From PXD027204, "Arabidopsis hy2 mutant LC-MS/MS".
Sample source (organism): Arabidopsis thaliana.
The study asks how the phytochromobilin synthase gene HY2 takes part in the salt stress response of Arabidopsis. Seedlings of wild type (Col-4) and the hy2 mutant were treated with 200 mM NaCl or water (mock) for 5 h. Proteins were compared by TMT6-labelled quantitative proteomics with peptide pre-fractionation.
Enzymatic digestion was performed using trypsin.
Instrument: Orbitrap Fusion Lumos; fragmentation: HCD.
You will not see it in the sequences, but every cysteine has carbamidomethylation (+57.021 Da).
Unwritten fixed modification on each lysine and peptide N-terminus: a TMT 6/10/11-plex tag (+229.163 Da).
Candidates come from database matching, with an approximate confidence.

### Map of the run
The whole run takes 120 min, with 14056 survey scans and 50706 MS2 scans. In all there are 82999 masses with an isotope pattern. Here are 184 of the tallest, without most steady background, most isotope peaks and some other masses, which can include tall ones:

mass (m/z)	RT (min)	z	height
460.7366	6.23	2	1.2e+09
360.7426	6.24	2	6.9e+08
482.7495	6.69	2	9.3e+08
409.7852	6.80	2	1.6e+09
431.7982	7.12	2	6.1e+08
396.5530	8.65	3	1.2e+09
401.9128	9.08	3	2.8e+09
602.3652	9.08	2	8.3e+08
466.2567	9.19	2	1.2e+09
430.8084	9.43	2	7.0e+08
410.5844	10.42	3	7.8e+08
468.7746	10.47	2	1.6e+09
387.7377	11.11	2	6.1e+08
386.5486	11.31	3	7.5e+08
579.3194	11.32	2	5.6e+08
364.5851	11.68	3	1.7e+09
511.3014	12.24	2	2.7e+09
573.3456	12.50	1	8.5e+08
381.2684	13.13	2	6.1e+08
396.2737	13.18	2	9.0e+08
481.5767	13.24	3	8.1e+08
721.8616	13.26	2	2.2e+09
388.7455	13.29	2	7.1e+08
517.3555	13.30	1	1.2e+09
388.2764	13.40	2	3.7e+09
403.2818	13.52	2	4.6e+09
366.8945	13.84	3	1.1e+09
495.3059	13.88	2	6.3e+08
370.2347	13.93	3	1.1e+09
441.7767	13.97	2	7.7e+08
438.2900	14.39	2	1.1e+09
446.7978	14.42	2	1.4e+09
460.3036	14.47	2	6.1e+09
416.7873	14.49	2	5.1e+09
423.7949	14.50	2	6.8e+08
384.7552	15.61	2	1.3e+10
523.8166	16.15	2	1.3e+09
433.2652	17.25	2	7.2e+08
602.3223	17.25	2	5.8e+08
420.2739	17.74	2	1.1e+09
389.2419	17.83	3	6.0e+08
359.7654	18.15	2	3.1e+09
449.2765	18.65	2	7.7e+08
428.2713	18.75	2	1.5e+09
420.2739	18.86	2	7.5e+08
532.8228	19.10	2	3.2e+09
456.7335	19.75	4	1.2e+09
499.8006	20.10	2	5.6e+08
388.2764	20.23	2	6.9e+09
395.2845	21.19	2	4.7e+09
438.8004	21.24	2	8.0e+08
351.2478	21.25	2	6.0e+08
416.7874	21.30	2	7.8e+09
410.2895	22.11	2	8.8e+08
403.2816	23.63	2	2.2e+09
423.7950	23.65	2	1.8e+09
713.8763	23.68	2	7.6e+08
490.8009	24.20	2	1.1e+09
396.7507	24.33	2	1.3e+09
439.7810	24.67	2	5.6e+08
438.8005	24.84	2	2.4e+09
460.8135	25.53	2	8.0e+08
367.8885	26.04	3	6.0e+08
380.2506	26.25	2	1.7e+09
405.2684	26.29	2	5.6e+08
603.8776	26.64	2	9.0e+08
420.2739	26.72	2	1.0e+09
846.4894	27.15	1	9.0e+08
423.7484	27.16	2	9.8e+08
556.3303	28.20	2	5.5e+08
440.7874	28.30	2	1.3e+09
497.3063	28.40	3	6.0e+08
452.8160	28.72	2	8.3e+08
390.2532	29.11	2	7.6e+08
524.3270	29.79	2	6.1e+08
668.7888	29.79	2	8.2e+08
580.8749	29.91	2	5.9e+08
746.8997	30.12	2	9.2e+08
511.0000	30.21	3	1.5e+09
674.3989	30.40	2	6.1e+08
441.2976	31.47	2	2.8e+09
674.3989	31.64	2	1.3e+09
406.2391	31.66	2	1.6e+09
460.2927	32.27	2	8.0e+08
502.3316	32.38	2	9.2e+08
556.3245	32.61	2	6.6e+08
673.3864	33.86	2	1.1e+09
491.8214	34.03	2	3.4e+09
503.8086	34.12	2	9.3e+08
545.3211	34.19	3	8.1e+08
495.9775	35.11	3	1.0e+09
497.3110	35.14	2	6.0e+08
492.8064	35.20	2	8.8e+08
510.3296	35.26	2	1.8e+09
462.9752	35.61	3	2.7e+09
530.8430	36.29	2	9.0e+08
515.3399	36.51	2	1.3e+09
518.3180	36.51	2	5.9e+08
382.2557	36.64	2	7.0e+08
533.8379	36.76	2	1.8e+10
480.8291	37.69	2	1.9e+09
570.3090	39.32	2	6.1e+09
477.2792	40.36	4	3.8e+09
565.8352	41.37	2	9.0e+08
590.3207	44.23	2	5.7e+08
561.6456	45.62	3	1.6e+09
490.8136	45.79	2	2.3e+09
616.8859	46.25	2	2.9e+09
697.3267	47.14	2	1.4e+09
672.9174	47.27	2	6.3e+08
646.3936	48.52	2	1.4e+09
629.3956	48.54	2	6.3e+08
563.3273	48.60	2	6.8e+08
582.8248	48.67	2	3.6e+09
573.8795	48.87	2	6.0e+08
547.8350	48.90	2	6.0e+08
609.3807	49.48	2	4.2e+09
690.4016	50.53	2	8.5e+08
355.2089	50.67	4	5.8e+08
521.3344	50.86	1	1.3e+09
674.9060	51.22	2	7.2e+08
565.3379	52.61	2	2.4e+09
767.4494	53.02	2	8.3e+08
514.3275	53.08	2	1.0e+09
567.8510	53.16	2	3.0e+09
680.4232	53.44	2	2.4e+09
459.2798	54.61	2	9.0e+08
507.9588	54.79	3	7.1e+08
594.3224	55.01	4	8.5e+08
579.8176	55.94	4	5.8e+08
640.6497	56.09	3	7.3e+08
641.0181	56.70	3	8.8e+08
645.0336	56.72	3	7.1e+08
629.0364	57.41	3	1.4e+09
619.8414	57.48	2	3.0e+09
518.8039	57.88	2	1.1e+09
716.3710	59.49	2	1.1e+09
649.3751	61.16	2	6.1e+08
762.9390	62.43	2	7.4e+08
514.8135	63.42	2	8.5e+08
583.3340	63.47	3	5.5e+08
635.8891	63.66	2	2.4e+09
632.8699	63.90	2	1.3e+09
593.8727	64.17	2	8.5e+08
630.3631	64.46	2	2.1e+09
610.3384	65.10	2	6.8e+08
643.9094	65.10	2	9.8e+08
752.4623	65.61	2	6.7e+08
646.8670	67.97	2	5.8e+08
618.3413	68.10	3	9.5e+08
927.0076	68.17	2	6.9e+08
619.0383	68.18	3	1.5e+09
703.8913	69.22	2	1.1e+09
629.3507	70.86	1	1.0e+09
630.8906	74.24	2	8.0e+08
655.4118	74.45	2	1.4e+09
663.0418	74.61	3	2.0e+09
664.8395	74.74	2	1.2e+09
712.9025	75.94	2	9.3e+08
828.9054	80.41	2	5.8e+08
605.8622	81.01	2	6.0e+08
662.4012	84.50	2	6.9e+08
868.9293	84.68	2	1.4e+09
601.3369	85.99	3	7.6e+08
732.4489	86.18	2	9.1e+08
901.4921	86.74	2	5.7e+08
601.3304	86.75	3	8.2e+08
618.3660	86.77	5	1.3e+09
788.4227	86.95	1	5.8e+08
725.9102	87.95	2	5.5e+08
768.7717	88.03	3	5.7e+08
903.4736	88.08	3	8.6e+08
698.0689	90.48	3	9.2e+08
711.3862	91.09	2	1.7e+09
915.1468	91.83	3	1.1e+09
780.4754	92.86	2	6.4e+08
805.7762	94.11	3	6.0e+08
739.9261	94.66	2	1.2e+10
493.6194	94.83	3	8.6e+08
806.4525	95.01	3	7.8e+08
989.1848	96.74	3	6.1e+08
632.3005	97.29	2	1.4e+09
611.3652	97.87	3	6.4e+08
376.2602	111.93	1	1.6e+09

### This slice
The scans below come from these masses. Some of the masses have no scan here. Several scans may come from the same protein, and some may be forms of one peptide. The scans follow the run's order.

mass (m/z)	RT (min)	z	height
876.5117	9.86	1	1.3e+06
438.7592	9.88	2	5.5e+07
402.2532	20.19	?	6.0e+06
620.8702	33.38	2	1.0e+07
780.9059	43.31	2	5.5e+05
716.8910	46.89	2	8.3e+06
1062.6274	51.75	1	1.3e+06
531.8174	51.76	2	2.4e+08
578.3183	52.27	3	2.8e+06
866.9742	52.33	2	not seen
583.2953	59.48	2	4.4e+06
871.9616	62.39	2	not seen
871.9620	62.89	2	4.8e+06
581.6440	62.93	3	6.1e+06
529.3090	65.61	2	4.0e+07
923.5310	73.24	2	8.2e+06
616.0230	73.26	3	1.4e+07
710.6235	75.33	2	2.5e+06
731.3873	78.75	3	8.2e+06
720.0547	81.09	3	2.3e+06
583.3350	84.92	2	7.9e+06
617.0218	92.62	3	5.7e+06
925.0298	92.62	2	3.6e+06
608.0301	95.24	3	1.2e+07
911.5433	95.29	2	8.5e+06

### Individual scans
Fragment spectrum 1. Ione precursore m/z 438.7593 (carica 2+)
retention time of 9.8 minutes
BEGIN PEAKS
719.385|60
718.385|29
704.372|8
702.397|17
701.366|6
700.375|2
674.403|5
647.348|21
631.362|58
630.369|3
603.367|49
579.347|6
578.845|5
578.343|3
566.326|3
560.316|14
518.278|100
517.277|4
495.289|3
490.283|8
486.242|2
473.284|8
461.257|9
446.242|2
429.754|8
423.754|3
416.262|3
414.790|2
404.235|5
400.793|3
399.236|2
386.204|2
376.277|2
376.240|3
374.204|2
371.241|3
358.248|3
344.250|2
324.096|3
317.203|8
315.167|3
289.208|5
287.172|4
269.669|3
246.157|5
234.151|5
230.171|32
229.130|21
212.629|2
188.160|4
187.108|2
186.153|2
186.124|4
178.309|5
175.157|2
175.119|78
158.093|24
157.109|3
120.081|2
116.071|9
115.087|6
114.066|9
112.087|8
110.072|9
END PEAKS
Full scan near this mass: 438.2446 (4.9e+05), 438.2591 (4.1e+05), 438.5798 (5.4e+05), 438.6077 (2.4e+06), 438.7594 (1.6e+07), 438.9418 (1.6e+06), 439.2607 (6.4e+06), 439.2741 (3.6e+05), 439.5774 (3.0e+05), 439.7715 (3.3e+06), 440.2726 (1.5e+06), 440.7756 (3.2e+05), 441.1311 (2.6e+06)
Ranking:
1. SSGGIAR (confident, 99%)
Protein: Small ribosomal subunit protein eS19z (RPS19A, Q9SGA6) (or a close relative)
Ion assignments: 112.087 is immonium R-NH3 | 157.109 is y1-H2O | 158.093 is y1-NH3 | 175.119 is y1 | 229.130 is y2-NH3 | 230.171 is tag ion | 246.157 is y2 | 289.208 is a1 | 315.167 is SGGI internal | 317.203 is b1 | 376.240 is a2 | 399.236 is y4-NH3 | 404.235 is b2 | 416.262 is y4 | 429.754 is prec-H2O++ | 461.257 is b3 | 473.284 is y5 | 490.283 is a4 | 518.278 is b4 | 560.316 is y6 | 603.367 is a5 | 631.362 is b5 | 674.403 is a6 | 702.397 is b6

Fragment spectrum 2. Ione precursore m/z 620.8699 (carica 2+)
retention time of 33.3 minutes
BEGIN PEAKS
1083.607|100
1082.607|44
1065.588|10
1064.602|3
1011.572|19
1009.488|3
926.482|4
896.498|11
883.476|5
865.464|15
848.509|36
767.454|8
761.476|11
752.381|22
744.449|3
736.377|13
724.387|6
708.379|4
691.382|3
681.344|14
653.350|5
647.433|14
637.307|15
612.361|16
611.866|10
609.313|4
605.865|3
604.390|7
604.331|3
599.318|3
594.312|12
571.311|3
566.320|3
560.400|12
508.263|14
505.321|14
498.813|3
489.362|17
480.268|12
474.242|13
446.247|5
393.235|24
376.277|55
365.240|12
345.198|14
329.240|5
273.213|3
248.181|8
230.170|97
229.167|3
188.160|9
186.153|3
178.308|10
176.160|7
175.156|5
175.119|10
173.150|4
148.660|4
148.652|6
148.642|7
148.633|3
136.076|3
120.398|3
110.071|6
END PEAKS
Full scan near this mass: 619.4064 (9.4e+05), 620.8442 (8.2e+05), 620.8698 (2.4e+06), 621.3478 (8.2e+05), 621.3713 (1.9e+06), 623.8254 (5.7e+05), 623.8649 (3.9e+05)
Ranking:
1. YSNSALK (confident, 99%)
Protein: Aspartate--tRNA ligase, chloroplastic/mitochondrial (At4g33760, F4JJT9)
Ion assignments: 136.076 is immonium Y | 230.170 is tag ion | 365.240 is a1 | 376.277 is y1 | 393.235 is b1 | 480.268 is b2 | 489.362 is y2 | 560.400 is y3 | 566.320 is a3 | 594.312 is b3 | 611.866 is prec-H2O++ | 612.361 is prec-NH3++ | 647.433 is y4 | 653.350 is a4 | 681.344 is b4 | 724.387 is a5 | 744.449 is y5-NH3 | 752.381 is b5 | 761.476 is y5 | 848.509 is y6 | 865.464 is b6

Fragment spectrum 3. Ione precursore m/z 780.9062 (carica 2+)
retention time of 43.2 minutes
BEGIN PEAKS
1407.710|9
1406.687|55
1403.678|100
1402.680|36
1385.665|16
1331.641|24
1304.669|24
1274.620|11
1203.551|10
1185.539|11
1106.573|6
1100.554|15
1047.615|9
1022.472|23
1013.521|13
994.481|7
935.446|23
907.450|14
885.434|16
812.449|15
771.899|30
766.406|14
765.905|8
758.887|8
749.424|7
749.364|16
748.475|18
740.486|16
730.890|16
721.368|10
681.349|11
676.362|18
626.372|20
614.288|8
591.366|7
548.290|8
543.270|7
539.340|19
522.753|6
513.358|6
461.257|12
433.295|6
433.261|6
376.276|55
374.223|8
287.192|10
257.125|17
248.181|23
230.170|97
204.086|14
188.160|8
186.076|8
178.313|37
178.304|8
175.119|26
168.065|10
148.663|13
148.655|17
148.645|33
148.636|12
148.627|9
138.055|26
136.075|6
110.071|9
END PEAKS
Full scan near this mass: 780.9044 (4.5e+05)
Ranking:
1. GSSSGGSWSYK (confident, 99%)
Protein: Coilin (COIL, Q8RWK8)
Ion assignments: 136.075 is immonium Y | 230.170 is tag ion | 287.192 is b1 | 374.223 is b2 | 376.276 is y1 | 433.261 is a3 | 461.257 is b3 | 539.340 is y2 | 548.290 is b4 | 626.372 is y3 | 721.368 is a7 | 749.364 is b7 | 771.899 is prec-H2O++ | 812.449 is y4 | 907.450 is a8 | 935.446 is b8 | 994.481 is a9 | 1013.521 is y7 | 1022.472 is b9 | 1100.554 is y8 | 1185.539 is b10 | 1274.620 is y10

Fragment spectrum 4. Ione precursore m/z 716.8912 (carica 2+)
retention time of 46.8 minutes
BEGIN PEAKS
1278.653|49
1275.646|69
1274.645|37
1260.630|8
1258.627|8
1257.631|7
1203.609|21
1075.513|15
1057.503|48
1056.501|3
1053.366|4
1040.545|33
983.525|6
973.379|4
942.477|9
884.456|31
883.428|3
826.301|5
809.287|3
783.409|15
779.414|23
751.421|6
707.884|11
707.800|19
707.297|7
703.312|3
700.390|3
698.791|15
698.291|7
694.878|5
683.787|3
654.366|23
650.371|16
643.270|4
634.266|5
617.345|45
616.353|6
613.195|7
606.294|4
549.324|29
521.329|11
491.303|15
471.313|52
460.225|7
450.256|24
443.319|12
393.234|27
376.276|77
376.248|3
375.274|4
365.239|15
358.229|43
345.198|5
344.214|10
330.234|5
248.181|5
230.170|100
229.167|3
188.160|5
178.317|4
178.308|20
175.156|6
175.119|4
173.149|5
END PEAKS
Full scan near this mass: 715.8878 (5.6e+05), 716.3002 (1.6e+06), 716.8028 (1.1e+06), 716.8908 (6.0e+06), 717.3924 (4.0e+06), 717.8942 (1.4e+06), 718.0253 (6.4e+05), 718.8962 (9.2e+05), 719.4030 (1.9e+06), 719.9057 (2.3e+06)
Ranking:
1. YGVTEYDK (confident, 99%)
Protein: Probable lactoylglutathione lyase, chloroplastic (At1g67280, Q8W593)
Ion assignments: 230.170 is tag ion | 365.239 is a1 | 376.276 is y1 | 393.234 is b1 | 450.256 is b2 | 491.303 is y2 | 521.329 is a3 | 549.324 is b3 | 650.371 is b4 | 654.366 is y3 | 707.884 is prec-H2O++ | 751.421 is a5 | 779.414 is b5 | 783.409 is y4 | 884.456 is y5 | 942.477 is b6 | 983.525 is y6 | 1040.545 is y7 | 1057.503 is b7

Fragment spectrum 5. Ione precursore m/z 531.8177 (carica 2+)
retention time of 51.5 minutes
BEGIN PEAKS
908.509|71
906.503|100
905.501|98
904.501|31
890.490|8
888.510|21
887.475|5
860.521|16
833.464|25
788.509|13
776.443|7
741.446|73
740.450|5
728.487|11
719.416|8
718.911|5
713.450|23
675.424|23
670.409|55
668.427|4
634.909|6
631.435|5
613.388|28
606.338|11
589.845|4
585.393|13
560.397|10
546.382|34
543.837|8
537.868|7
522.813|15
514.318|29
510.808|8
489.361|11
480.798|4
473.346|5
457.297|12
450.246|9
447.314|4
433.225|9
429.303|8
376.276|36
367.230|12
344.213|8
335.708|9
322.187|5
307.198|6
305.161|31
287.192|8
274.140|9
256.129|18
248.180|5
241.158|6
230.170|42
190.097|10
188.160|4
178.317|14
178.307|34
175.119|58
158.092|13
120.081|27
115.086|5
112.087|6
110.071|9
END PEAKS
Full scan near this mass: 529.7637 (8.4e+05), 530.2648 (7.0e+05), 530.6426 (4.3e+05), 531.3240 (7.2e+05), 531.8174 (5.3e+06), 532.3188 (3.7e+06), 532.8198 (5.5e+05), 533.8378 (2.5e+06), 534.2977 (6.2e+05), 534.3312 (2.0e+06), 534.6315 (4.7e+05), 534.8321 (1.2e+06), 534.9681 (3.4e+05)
Ranking:
1. GGLGVGAFR (confident, 99%)
Protein: Small ribosomal subunit protein eS19z (RPS19A, Q9SGA6) (or a close relative)
Ion assignments: 112.087 is immonium R-NH3 | 120.081 is immonium F | 158.092 is y1-NH3 | 175.119 is y1 | 230.170 is tag ion | 287.192 is b1 | 305.161 is y2-NH3 | 322.187 is y2 | 344.213 is b2 | 429.303 is a3 | 450.246 is y4 | 457.297 is b3 | 514.318 is b4 | 522.813 is prec-H2O++ | 585.393 is a5 | 606.338 is y6 | 613.388 is b5 | 670.409 is b6 | 713.450 is a7 | 719.416 is y7 | 741.446 is b7 | 776.443 is y8 | 860.521 is a8 | 888.510 is b8

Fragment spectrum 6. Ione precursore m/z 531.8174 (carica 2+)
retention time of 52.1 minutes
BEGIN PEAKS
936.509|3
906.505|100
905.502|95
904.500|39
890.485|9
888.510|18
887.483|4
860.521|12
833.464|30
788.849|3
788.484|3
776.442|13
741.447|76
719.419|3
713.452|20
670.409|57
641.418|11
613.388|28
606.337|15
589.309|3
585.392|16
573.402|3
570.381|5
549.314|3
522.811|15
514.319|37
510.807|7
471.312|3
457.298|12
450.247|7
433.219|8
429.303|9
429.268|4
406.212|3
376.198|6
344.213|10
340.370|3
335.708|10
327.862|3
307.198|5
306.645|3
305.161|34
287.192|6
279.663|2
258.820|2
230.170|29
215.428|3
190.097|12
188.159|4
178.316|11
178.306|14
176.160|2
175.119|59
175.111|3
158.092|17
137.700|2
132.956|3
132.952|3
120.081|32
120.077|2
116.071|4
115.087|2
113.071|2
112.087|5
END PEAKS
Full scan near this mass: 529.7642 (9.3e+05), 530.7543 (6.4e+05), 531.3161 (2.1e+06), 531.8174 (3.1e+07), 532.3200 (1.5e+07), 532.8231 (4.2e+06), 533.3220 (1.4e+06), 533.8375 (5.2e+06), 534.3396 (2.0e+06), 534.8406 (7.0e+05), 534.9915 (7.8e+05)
The same precursor as scan 5. The peaks in common include scan 5's b6, b7, b8, y1, y4, y6, y7 and y8.
Ranking:
1. GGLGVGAFR (confident, 99%)
Protein: Small ribosomal subunit protein eS19z (RPS19A, Q9SGA6) (or a close relative)
Ion assignments: 112.087 is immonium R-NH3 | 120.081 is immonium F | 158.092 is y1-NH3 | 175.119 is y1 | 230.170 is tag ion | 287.192 is b1 | 305.161 is y2-NH3 | 344.213 is b2 | 376.198 is y3-NH3 | 429.303 is a3 | 433.219 is y4-NH3 | 450.247 is y4 | 457.298 is b3 | 514.319 is b4 | 522.811 is prec-H2O++ | 549.314 is y5 | 585.392 is a5 | 589.309 is y6-NH3 | 606.337 is y6 | 613.388 is b5 | 670.409 is b6 | 713.452 is a7 | 719.419 is y7 | 741.447 is b7 | 776.442 is y8 | 860.521 is a8 | 888.510 is b8

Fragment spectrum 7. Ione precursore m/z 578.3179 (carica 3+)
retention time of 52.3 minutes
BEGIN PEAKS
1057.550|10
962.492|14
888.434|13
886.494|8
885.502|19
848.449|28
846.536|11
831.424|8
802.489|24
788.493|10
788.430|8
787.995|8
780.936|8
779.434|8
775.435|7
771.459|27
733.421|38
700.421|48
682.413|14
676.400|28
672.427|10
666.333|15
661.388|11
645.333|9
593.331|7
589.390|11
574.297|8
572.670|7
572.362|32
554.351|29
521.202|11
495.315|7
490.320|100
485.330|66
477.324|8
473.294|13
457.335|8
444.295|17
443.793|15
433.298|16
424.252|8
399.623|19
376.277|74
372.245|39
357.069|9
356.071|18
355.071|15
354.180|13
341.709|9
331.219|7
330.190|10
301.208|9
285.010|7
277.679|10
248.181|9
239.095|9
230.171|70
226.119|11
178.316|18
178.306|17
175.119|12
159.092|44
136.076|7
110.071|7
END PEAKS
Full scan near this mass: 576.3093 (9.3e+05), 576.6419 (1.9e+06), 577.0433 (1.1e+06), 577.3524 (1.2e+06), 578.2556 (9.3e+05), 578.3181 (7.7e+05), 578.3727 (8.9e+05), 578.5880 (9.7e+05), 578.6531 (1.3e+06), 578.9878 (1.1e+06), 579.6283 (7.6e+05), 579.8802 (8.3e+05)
Ranking:
1. AALSQANN[Deamidated]GWNK (confident, 99%)
Protein: Coilin (COIL, Q8RWK8)
Ion assignments: 159.092 is immonium W | 230.171 is tag ion | 301.208 is b1 | 330.190 is y3-NH3++ | 372.245 is b2 | 376.277 is y1 | 457.335 is a3 | 473.294 is y2-NH3 | 485.330 is b3 | 490.320 is y2 | 554.351 is b4-H2O | 572.362 is b4 | 672.427 is a5 | 676.400 is y3 | 682.413 is b5-H2O | 700.421 is b5 | 733.421 is y4 | 771.459 is b6 | 831.424 is y5-NH3 | 848.449 is y5 | 885.502 is b7 | 962.492 is y6 | 1057.550 is b9

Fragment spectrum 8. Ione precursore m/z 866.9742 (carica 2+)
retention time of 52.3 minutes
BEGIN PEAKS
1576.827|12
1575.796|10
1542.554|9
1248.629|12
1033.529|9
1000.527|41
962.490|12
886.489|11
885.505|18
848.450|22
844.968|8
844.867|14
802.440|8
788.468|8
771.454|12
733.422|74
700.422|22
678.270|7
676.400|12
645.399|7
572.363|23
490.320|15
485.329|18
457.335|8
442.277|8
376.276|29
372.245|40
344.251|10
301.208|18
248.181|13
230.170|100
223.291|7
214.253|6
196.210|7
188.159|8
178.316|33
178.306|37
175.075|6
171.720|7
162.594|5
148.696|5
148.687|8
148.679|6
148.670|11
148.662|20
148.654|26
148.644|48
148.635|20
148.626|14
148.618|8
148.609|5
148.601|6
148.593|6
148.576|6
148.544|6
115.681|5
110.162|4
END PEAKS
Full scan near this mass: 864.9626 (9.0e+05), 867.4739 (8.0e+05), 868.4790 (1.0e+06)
Same neutral mass as scan 7, in a different charge state and at about the same time. The peaks in common include scan 7's b6, b7, y1, y2, y3, y4, y5 and y6.
Ranking:
1. AALSQANN[Deamidated]GWNK (confident, 99%)
Protein: Coilin (COIL, Q8RWK8)
Ion assignments: 230.170 is tag ion | 301.208 is b1 | 344.251 is a2 | 372.245 is b2 | 376.276 is y1 | 457.335 is a3 | 485.329 is b3 | 490.320 is y2 | 572.363 is b4 | 676.400 is y3 | 700.422 is b5 | 733.422 is y4 | 771.454 is b6 | 848.450 is y5 | 885.505 is b7 | 962.490 is y6 | 1000.527 is b8 | 1033.529 is y7 | 1248.629 is y9

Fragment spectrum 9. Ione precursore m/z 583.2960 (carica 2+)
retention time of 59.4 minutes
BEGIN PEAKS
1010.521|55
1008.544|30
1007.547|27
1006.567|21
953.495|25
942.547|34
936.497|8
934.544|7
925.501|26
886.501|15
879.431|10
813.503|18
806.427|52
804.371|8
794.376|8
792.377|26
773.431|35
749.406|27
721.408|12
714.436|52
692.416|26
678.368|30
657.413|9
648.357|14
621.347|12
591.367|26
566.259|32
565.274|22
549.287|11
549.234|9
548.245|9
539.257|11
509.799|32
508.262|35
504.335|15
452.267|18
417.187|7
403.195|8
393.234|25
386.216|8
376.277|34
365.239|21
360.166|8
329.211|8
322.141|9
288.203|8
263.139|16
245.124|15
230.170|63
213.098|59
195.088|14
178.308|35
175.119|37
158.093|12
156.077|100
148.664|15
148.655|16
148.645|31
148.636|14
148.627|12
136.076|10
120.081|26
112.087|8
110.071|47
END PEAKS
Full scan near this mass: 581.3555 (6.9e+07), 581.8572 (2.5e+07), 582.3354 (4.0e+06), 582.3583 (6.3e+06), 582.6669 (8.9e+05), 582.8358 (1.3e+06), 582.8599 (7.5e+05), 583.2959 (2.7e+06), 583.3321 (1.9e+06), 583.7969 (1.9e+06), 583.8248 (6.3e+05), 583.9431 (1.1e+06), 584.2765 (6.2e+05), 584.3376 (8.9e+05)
Ranking:
1. YDIGAGFGH (confident, 99%)
Protein: Probable lactoylglutathione lyase, chloroplastic (At1g67280, Q8W593)
Ion assignments: 110.071 is immonium H | 120.081 is immonium F | 136.076 is immonium Y | 156.077 is y1 | 195.088 is y2-H2O | 213.098 is y2 | 230.170 is tag ion | 360.166 is y3 | 365.239 is a1 | 393.234 is b1 | 417.187 is y4 | 508.262 is b2 | 621.347 is b3 | 678.368 is b4 | 721.408 is a5 | 749.406 is b5 | 806.427 is b6 | 925.501 is a7 | 953.495 is b7 | 1010.521 is b8

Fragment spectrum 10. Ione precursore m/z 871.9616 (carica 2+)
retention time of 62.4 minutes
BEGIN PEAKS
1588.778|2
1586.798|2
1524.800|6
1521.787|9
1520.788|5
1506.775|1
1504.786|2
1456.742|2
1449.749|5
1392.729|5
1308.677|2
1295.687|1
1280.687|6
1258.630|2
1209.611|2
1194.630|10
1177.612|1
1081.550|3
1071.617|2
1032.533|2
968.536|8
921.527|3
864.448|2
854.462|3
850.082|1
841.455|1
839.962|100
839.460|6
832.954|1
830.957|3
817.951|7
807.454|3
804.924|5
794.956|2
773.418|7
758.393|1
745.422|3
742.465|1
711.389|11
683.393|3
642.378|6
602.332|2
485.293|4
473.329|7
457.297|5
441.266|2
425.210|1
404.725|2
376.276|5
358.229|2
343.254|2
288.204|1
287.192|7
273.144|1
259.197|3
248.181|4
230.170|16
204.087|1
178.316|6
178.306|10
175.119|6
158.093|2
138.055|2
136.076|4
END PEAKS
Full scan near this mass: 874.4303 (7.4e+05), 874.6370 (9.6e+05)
Ranking:
1. GPTPEPLCQVM[Oxidation]LR (confident, 99%)
Protein: Probable lactoylglutathione lyase, chloroplastic (At1g67280, Q8W593)
Ion assignments: 158.093 is y1-NH3 | 175.119 is y1 | 230.170 is tag ion | 259.197 is a1 | 287.192 is b1 | 288.204 is y2 | 457.297 is a3 | 485.293 is b3 | 683.393 is a5 | 711.389 is b5 | 758.393 is y6-CH4SO | 839.962 is prec-CH4SO++ | 921.527 is b7 | 968.536 is y8-CH4SO | 1032.533 is y8 | 1081.550 is b8 | 1194.630 is y10-CH4SO | 1209.611 is b9 | 1258.630 is y10 | 1280.687 is a10 | 1295.687 is y11-CH4SO | 1308.677 is b10 | 1392.729 is y12-CH4SO | 1456.742 is y12

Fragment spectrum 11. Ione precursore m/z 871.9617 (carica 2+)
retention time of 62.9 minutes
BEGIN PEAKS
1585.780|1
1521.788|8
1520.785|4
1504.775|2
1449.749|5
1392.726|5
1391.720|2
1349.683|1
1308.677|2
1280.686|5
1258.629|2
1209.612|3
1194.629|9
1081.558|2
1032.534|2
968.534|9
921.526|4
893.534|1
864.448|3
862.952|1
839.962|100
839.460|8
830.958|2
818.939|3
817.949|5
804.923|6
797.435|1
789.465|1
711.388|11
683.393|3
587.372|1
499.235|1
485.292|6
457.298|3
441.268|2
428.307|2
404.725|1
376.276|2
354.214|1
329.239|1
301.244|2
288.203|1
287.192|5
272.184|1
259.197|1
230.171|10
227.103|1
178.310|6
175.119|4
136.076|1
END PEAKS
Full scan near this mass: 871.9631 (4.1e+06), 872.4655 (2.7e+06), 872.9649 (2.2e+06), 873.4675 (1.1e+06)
The same precursor as scan 10. The peaks in common include that scan's b7, b8, b9, b10, y1, y2, y8 and y10.
Ranking:
1. GPTPEPLCQVM[Oxidation]LR (confident, 99%)
Protein: Probable lactoylglutathione lyase, chloroplastic (At1g67280, Q8W593)
Ion assignments: 175.119 is y1 | 230.171 is tag ion | 259.197 is a1 | 287.192 is b1 | 288.203 is y2 | 457.298 is a3 | 485.292 is b3 | 683.393 is a5 | 711.388 is b5 | 839.962 is prec-CH4SO++ | 862.952 is prec-H2O++ | 893.534 is a7 | 921.526 is b7 | 968.534 is y8-CH4SO | 1032.534 is y8 | 1081.558 is b8 | 1194.629 is y10-CH4SO | 1209.612 is b9 | 1258.629 is y10 | 1280.686 is a10 | 1308.677 is b10 | 1391.720 is b11-CH4SO | 1392.726 is y12-CH4SO

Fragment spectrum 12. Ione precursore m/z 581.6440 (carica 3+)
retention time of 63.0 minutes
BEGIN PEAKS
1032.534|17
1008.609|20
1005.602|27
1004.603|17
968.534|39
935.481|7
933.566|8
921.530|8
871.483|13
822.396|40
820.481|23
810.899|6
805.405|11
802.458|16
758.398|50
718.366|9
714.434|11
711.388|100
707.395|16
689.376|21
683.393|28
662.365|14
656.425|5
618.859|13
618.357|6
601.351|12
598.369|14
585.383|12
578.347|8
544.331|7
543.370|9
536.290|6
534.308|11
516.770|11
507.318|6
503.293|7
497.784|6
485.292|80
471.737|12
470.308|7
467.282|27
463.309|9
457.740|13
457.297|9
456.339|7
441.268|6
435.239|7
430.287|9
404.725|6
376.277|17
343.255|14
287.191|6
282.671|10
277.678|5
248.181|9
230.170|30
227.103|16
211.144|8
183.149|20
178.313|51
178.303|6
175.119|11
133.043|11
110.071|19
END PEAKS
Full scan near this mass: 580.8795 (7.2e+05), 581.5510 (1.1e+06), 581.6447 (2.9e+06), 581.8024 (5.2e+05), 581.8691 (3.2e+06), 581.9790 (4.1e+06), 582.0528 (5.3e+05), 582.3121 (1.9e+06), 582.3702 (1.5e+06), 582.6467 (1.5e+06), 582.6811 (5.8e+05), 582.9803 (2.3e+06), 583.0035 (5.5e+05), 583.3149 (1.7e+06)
The same neutral mass as scan 11, in a different charge state and at about the same time. Shared peaks include scan 11's b1, b3, b5, b7, y1 and y8.
Ranking:
1. GPTPEPLCQVM[Oxidation]LR (confident, 99%)
Protein: Probable lactoylglutathione lyase, chloroplastic (At1g67280, Q8W593)
Ion assignments: 133.043 is immonium C(cam) | 175.119 is y1 | 230.170 is tag ion | 287.191 is b1 | 435.239 is y3 | 457.297 is a3 | 467.282 is b3-H2O | 470.308 is y4-CH4SO | 485.292 is b3 | 516.770 is y8++ | 534.308 is y4 | 598.369 is y5-CH4SO | 662.365 is y5 | 683.393 is a5 | 711.388 is b5 | 758.398 is y6-CH4SO | 822.396 is y6 | 871.483 is y7-CH4SO | 921.530 is b7 | 935.481 is y7 | 968.534 is y8-CH4SO | 1032.534 is y8

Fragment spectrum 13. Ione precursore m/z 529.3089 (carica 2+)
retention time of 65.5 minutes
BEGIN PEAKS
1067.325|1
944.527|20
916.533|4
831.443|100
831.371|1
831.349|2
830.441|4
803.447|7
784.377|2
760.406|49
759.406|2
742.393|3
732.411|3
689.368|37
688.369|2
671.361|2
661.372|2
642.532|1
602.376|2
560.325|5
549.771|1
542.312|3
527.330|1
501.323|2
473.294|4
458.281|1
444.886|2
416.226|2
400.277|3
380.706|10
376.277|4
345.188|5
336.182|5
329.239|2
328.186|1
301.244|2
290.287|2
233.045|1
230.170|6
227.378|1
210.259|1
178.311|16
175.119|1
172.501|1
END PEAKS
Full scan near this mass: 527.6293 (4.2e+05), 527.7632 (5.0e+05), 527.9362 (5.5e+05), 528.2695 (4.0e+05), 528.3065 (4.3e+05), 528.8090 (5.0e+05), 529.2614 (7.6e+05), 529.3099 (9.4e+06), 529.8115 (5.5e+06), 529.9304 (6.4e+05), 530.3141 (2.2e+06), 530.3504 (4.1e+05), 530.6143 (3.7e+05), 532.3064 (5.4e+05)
Ranking: no confident match

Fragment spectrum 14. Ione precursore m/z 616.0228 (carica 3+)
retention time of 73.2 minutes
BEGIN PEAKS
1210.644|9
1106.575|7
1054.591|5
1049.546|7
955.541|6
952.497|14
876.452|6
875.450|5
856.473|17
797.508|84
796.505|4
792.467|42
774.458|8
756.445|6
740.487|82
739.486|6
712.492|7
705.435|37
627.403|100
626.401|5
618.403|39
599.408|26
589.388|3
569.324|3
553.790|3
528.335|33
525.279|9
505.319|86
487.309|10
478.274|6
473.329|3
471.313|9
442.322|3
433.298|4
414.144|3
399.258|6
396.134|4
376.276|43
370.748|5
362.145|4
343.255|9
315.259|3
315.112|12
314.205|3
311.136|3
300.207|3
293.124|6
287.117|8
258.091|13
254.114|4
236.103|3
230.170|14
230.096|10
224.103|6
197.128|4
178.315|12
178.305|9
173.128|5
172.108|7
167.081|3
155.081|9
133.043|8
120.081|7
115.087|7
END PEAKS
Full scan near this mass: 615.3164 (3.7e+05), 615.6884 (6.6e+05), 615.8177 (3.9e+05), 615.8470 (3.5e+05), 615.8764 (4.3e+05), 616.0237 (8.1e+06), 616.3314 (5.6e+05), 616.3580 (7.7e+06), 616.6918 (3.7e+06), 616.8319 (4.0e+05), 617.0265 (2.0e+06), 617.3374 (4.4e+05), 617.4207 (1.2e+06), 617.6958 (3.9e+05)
Ranking:
1. IQGVIGPCSSLEK (confident, 99%)
Protein: Protein transport protein SEC23 F (SEC23F, Q8VXX0)
Ion assignments: 133.043 is immonium C(cam) | 155.081 is GP internal | 230.096 is PC-CO internal | 230.170 is tag ion | 258.091 is PC internal | 315.112 is GPC internal | 315.259 is a1 | 343.255 is b1 | 376.276 is y1 | 471.313 is b2 | 487.309 is y2-H2O | 505.319 is y2 | 525.279 is y7++ | 528.335 is b3 | 553.790 is y8++ | 599.408 is a4 | 618.403 is y3 | 627.403 is b4 | 705.435 is y4 | 712.492 is a5 | 740.487 is b5 | 774.458 is y5-H2O | 792.467 is y5 | 797.508 is b6 | 952.497 is y6 | 1049.546 is y7 | 1054.591 is b8 | 1106.575 is y8 | 1210.644 is b10-H2O

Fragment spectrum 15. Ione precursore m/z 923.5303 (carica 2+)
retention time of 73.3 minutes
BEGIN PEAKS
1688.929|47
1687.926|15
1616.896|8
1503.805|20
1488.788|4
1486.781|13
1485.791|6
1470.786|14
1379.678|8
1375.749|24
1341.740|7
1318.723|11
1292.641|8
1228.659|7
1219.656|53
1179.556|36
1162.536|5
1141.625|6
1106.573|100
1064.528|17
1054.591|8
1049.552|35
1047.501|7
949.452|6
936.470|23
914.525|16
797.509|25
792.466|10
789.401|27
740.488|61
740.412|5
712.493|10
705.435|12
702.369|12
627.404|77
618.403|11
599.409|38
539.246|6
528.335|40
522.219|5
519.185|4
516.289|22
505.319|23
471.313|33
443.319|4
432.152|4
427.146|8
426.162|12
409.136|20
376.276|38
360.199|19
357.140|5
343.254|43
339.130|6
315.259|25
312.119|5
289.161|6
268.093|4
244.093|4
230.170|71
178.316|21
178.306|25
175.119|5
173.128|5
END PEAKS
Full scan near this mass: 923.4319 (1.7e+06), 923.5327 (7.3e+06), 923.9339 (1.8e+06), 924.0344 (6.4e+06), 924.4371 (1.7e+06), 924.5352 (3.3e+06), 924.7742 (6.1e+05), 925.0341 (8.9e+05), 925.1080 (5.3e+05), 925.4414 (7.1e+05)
The same neutral mass as scan 14, in a different charge state and at about the same time. Recurring here: scan 14's b8, y1, y2, y3, y4, y5, y7 and y8.
Ranking:
1. IQGVIGPCSSLEK (confident, 99%)
Protein: Protein transport protein SEC23 F (SEC23F, Q8VXX0)
Ion assignments: 230.170 is tag ion | 315.259 is a1 | 343.254 is b1 | 376.276 is y1 | 432.152 is PCSS internal | 443.319 is a2 | 471.313 is b2 | 505.319 is y2 | 528.335 is b3 | 599.409 is a4 | 618.403 is y3 | 627.404 is b4 | 705.435 is y4 | 712.493 is a5 | 740.488 is b5 | 792.466 is y5 | 797.509 is b6 | 914.525 is prec-H2O++ | 1049.552 is y7 | 1054.591 is b8 | 1106.573 is y8 | 1141.625 is b9 | 1219.656 is y9 | 1228.659 is b10 | 1318.723 is y10 | 1341.740 is b11 | 1375.749 is y11 | 1470.786 is b12 | 1485.791 is y12-H2O | 1486.781 is y12-NH3 | 1503.805 is y12

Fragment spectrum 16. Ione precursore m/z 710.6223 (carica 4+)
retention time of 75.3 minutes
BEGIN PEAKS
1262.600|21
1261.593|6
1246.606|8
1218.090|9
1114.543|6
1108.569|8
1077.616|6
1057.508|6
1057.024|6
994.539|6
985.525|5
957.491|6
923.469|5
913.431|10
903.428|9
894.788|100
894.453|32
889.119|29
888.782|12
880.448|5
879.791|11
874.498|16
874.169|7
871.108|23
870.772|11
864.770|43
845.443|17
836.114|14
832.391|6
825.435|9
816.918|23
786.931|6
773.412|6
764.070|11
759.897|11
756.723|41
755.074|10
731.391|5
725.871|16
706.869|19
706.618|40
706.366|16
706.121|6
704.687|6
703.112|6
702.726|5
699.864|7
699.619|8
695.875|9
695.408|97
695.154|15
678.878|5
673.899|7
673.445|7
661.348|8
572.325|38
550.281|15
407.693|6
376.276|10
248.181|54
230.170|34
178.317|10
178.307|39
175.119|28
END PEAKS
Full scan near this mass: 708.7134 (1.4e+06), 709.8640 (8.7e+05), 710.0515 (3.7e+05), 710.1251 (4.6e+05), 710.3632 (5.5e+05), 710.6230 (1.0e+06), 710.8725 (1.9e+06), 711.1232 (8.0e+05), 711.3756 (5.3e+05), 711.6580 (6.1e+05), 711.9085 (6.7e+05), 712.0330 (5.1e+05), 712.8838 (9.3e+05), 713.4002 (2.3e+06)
Ranking: not identified

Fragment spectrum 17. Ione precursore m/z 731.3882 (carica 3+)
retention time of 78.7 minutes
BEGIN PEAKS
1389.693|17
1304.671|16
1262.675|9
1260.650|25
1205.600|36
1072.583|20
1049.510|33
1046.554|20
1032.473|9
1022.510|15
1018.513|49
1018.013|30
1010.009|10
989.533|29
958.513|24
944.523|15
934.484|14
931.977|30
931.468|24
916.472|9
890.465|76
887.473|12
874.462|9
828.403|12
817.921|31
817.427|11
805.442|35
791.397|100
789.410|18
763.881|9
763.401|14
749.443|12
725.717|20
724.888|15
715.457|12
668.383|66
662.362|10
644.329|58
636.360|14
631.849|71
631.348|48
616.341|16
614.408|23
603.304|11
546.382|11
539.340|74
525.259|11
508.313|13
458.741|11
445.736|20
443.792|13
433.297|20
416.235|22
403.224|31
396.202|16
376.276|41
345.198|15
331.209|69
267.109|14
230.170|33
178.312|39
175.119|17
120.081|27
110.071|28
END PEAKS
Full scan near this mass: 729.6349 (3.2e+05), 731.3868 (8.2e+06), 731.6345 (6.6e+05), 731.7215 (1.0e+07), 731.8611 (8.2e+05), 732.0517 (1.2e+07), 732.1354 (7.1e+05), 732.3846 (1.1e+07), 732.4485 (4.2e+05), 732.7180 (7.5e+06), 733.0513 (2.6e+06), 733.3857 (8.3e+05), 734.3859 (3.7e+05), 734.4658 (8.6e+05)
Ranking:
1. AKVEEMDWEGIDGVR (probable, 90%)
Protein: Protein transport protein SEC23 F (SEC23F, Q8VXX0)
Ion assignments: 175.119 is y1 | 230.170 is tag ion | 331.209 is y3 | 443.792 is b4++ | 508.313 is b5++ | 616.341 is y6 | 631.348 is b7++ | 631.849 is b7++ isotope | 725.717 is prec-NH3+++ | 817.427 is b10++ | 931.468 is y8
Another precursor seems to contribute: LTGITGGDQVAAAM[Oxidation]GIYGPR/3 at m/z 731.73, with 614.408 is b4 | 662.362 is y6 | 715.457 is b5 | 944.523 is b8 | 1022.510 is y10 | 1072.583 is b9

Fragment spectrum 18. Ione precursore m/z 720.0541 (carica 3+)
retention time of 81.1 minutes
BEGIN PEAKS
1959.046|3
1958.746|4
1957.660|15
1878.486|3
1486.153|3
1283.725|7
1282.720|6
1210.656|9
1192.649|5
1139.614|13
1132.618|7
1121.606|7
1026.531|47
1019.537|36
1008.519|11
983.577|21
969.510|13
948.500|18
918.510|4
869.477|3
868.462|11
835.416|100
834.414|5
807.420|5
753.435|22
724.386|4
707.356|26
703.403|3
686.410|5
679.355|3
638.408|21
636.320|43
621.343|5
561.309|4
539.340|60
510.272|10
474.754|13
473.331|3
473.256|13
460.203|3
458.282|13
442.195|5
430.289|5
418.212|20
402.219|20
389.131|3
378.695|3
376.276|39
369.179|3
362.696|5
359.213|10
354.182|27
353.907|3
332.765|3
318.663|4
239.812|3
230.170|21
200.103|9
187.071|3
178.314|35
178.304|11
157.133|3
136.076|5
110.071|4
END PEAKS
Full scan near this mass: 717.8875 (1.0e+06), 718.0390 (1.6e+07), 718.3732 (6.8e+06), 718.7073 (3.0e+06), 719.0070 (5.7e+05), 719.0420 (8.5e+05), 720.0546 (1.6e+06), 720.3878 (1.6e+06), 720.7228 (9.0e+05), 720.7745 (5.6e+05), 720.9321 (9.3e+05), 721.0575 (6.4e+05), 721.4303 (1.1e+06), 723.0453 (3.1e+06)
Ranking:
1. GN[Deamidated]AYAQIAIGTDDVYK (confident, 98%)
Protein: Probable lactoylglutathione lyase, chloroplastic (At1g67280, Q8W593) (or a close relative)
Ion assignments: 136.076 is immonium Y | 187.071 is N[Deamidated]A internal | 200.103 is AQ internal | 230.170 is tag ion | 376.276 is y1 | 389.131 is GTDD internal | 402.219 is b2 | 473.256 is b3 | 539.340 is y2 | 561.309 is y8-H2O++ | 636.320 is b4 | 638.408 is y3 | 707.356 is b5 | 753.435 is y4 | 807.420 is a6 | 835.416 is b6 | 868.462 is y5 | 948.500 is b7 | 969.510 is y6 | 1008.519 is y7-H2O | 1019.537 is b8 | 1026.531 is y7 | 1121.606 is y8-H2O | 1132.618 is b9 | 1139.614 is y8 | 1192.649 is y9-H2O | 1210.656 is y9

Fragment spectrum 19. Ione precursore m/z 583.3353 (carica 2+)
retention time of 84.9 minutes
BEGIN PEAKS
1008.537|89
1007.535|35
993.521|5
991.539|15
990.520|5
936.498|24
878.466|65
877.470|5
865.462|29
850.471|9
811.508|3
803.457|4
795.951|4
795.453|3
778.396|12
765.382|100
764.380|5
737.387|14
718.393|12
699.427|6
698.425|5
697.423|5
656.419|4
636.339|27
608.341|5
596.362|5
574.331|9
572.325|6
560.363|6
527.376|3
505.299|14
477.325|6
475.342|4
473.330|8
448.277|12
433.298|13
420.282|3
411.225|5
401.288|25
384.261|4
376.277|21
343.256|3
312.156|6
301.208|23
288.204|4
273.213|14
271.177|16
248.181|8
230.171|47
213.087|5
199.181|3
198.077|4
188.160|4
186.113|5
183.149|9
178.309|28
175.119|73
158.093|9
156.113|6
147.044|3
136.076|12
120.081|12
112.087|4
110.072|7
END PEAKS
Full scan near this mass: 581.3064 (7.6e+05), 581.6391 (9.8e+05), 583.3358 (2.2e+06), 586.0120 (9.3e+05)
Ranking:
1. AFGMELLR (confident, 99%)
Protein: Probable lactoylglutathione lyase, chloroplastic (At1g67280, Q8W593)
Ion assignments: 112.087 is immonium R-NH3 | 120.081 is immonium F | 158.093 is y1-NH3 | 175.119 is y1 | 230.171 is tag ion | 271.177 is y2-NH3 | 273.213 is a1 | 288.204 is y2 | 301.208 is b1 | 384.261 is y3-NH3 | 401.288 is y3 | 420.282 is a2 | 448.277 is b2 | 505.299 is b3 | 574.331 is prec-H2O++ | 608.341 is a4 | 636.339 is b4 | 718.393 is y6 | 737.387 is a5 | 765.382 is b5 | 850.471 is a6 | 865.462 is y7 | 878.466 is b6

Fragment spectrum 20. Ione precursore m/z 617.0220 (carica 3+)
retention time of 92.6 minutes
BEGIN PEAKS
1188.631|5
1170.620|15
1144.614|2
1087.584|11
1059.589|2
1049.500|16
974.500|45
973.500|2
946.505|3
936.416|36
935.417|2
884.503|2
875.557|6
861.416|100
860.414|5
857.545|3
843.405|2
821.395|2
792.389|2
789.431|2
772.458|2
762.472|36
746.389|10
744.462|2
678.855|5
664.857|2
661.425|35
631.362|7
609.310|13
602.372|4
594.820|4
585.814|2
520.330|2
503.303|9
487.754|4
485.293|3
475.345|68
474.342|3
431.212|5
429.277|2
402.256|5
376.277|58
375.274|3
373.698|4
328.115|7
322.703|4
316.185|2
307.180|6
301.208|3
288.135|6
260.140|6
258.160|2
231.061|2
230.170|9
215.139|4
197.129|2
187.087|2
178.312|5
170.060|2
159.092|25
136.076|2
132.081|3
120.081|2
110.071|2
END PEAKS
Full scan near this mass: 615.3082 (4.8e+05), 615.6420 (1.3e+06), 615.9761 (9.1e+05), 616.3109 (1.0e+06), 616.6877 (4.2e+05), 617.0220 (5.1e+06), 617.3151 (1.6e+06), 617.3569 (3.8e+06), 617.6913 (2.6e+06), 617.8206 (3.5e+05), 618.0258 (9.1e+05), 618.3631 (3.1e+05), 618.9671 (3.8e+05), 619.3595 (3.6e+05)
Ranking:
1. ATTQDDLLTWVK (confident, 99%)
Protein: Probable lactoylglutathione lyase, chloroplastic (At1g67280, Q8W593)
Ion assignments: 159.092 is immonium W | 197.129 is LT-H2O internal | 215.139 is LT internal | 230.170 is tag ion | 231.061 is DD internal | 260.140 is TW-CO internal | 288.135 is TW internal | 301.208 is b1 | 322.703 is y3-NH3++ | 376.277 is y1 | 402.256 is b2 | 429.277 is y5-H2O++ | 475.345 is y2 | 485.293 is b3-H2O | 503.303 is b3 | 631.362 is b4 | 661.425 is y3 | 744.462 is y4-H2O | 746.389 is b5 | 762.472 is y4 | 843.405 is b6-H2O | 857.545 is y5-H2O | 861.416 is b6 | 875.557 is y5 | 946.505 is a7 | 974.500 is b7 | 1059.589 is a8 | 1087.584 is b8 | 1170.620 is b9-H2O | 1188.631 is b9

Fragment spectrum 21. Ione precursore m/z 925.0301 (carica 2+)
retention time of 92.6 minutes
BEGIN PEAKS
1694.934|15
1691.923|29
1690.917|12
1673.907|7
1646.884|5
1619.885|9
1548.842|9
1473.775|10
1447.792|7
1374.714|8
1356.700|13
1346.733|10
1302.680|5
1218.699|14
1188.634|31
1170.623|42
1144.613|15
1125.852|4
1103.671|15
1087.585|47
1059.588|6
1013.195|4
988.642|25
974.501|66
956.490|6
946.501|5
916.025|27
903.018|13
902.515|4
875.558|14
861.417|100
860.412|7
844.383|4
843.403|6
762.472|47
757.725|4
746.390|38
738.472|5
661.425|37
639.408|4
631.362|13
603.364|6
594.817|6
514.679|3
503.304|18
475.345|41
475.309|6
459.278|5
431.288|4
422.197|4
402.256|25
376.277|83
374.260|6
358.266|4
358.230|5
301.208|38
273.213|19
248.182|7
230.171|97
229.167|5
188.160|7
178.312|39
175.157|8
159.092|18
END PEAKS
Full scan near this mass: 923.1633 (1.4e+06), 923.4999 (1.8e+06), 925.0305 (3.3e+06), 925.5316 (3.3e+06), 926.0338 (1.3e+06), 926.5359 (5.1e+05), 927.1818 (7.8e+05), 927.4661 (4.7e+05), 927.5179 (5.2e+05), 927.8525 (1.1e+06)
The same neutral mass as scan 20, at another charge and at about the same time. Shared peaks include that scan's b7, b8, b9, y1, y2, y3, y4 and y5.
Ranking:
1. ATTQDDLLTWVK (confident, 99%)
Protein: Probable lactoylglutathione lyase, chloroplastic (At1g67280, Q8W593)
Ion assignments: 159.092 is immonium W | 230.171 is tag ion | 273.213 is a1 | 301.208 is b1 | 358.266 is y1-H2O | 374.260 is a2 | 376.277 is y1 | 402.256 is b2 | 475.309 is a3 | 475.345 is y2 | 503.304 is b3 | 603.364 is a4 | 631.362 is b4 | 661.425 is y3 | 746.390 is b5 | 762.472 is y4 | 843.403 is b6-H2O | 844.383 is b6-NH3 | 861.417 is b6 | 875.558 is y5 | 916.025 is prec-H2O++ | 946.501 is a7 | 956.490 is b7-H2O | 974.501 is b7 | 988.642 is y6 | 1059.588 is a8 | 1087.585 is b8 | 1103.671 is y7 | 1170.623 is b9-H2O | 1188.634 is b9 | 1218.699 is y8 | 1356.700 is b10-H2O | 1374.714 is b10 | 1447.792 is y10 | 1473.775 is b11 | 1548.842 is y11

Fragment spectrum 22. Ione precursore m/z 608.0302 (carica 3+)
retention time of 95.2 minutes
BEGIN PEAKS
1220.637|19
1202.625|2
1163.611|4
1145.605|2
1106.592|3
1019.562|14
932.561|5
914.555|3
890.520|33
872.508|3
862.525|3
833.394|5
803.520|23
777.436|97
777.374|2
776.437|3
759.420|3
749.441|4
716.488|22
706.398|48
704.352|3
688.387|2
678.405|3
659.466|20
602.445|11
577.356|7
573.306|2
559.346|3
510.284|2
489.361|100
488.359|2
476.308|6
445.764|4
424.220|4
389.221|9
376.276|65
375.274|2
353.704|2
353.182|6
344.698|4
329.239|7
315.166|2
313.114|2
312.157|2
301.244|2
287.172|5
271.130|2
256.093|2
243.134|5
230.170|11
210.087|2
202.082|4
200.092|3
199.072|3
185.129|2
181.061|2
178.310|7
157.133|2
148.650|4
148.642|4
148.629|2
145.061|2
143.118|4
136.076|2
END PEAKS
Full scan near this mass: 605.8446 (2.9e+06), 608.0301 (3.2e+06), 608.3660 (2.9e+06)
Ranking:
1. VFTEALESGGIIK (confident, 99%)
Protein: Aspartate--tRNA ligase, chloroplastic/mitochondrial (At4g33760, F4JJT9)
Ion assignments: 145.061 is SG internal | 157.133 is AL-CO internal | 185.129 is AL internal | 202.082 is SGG internal | 230.170 is tag ion | 243.134 is LE internal | 301.244 is a1 | 315.166 is SGGI internal | 329.239 is b1 | 376.276 is y1 | 476.308 is b2 | 489.361 is y2 | 559.346 is b3-H2O | 577.356 is b3 | 602.445 is y3 | 659.466 is y4 | 678.405 is a4 | 688.387 is b4-H2O | 706.398 is b4 | 716.488 is y5 | 749.441 is a5 | 759.420 is b5-H2O | 777.436 is b5 | 803.520 is y6 | 862.525 is a6 | 872.508 is b6-H2O | 890.520 is b6 | 914.555 is y7-H2O | 932.561 is y7 | 1019.562 is b7 | 1106.592 is b8 | 1145.605 is b9-H2O | 1163.611 is b9 | 1202.625 is b10-H2O | 1220.637 is b10

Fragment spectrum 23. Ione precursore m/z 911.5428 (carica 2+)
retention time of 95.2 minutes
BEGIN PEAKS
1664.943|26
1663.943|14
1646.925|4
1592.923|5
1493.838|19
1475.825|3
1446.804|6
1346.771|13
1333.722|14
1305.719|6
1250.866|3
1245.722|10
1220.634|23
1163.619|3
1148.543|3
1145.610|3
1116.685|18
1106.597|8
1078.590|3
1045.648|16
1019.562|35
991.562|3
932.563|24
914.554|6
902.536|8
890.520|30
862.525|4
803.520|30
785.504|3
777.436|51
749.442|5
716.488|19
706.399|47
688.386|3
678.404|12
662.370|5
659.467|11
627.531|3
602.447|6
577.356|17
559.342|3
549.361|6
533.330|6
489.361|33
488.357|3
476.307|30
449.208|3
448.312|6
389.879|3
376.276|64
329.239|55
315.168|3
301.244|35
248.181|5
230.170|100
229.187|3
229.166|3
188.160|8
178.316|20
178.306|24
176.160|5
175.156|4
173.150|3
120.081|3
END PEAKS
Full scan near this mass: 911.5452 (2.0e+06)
The same neutral mass as scan 22, at another charge and at about the same time. The peaks in common include scan 22's b10, y1, y2, y3, y4, y5, y6 and y7.
Ranking:
1. VFTEALESGGIIK (confident, 99%)
Protein: Aspartate--tRNA ligase, chloroplastic/mitochondrial (At4g33760, F4JJT9)
Ion assignments: 120.081 is immonium F | 230.170 is tag ion | 301.244 is a1 | 315.168 is SGGI internal | 329.239 is b1 | 376.276 is y1 | 448.312 is a2 | 476.307 is b2 | 489.361 is y2 | 549.361 is a3 | 559.342 is b3-H2O | 577.356 is b3 | 602.447 is y3 | 659.467 is y4 | 678.404 is a4 | 688.386 is b4-H2O | 706.399 is b4 | 716.488 is y5 | 749.442 is a5 | 777.436 is b5 | 785.504 is y6-H2O | 803.520 is y6 | 862.525 is a6 | 890.520 is b6 | 902.536 is prec-H2O++ | 914.554 is y7-H2O | 932.563 is y7 | 991.562 is a7 | 1019.562 is b7 | 1045.648 is y8 | 1106.597 is b8 | 1116.685 is y9 | 1145.610 is b9-H2O | 1163.619 is b9 | 1220.634 is b10 | 1245.722 is y10 | 1305.719 is a11 | 1333.722 is b11 | 1346.771 is y11 | 1446.804 is b12 | 1475.825 is y12-H2O | 1493.838 is y12

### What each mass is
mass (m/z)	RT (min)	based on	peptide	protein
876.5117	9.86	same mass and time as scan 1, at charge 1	SSGGIAR	RPS19A (or a close relative)
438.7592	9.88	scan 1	SSGGIAR	RPS19A (or a close relative)
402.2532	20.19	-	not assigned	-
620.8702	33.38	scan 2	YSNSALK	At4g33760
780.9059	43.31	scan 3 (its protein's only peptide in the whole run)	GSSSGGSWSYK	COIL (rests on one peptide)
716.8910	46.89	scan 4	YGVTEYDK	At1g67280
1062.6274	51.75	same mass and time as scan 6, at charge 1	GGLGVGAFR	RPS19A (or a close relative)
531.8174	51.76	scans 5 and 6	GGLGVGAFR	RPS19A (or a close relative)
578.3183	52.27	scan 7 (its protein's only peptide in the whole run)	AALSQANN[Deamidated]GWNK	COIL (rests on one peptide)
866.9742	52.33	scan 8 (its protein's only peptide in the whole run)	AALSQANN[Deamidated]GWNK	COIL (rests on one peptide)
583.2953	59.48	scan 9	YDIGAGFGH	At1g67280
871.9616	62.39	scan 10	GPTPEPLCQVM[Oxidation]LR	At1g67280
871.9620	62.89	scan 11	GPTPEPLCQVM[Oxidation]LR	At1g67280
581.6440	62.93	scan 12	GPTPEPLCQVM[Oxidation]LR	At1g67280
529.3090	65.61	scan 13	not assigned	-
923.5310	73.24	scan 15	IQGVIGPCSSLEK	SEC23F
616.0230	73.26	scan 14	IQGVIGPCSSLEK	SEC23F
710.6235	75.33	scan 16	not assigned	-
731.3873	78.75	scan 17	AKVEEMDWEGIDGVR	SEC23F
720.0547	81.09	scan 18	GN[Deamidated]AYAQIAIGTDDVYK	At1g67280 (or a close relative)
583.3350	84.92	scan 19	AFGMELLR	At1g67280
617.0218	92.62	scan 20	ATTQDDLLTWVK	At1g67280
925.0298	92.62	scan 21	ATTQDDLLTWVK	At1g67280
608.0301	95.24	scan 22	VFTEALESGGIIK	At4g33760
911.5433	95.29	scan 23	VFTEALESGGIIK	At4g33760

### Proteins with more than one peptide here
- Scans 1, 5 and 6: 2 peptides of Small ribosomal subunit protein eS19z (RPS19A, Q9SGA6). These scans cover residues 69-77 and 96-102 of its 143 residues. Each could also come from a close relative.
- Scans 2, 22 and 23: 2 peptides of Aspartate--tRNA ligase, chloroplastic/mitochondrial (At4g33760, F4JJT9). These scans cover residues 389-401 and 412-418 of its 664 residues.
- Scans 3, 7 and 8: 2 peptides of Coilin (COIL, Q8RWK8). These scans cover residues 565-576 and 578-588 of its 608 residues.
- Scans 4, 9, 10, 11, 12, 18, 19, 20 and 21: 6 peptides of Probable lactoylglutathione lyase, chloroplastic (At1g67280, Q8W593). These scans cover residues 72-83, 152-160, 213-225, 239-246 and 277-300 of its 350 residues. 1 of the peptides could also come from a close relative.
- Scans 14, 15 and 17: 2 peptides of Protein transport protein SEC23 F (SEC23F, Q8VXX0). These scans cover residues 8-22 and 425-437 of its 772 residues.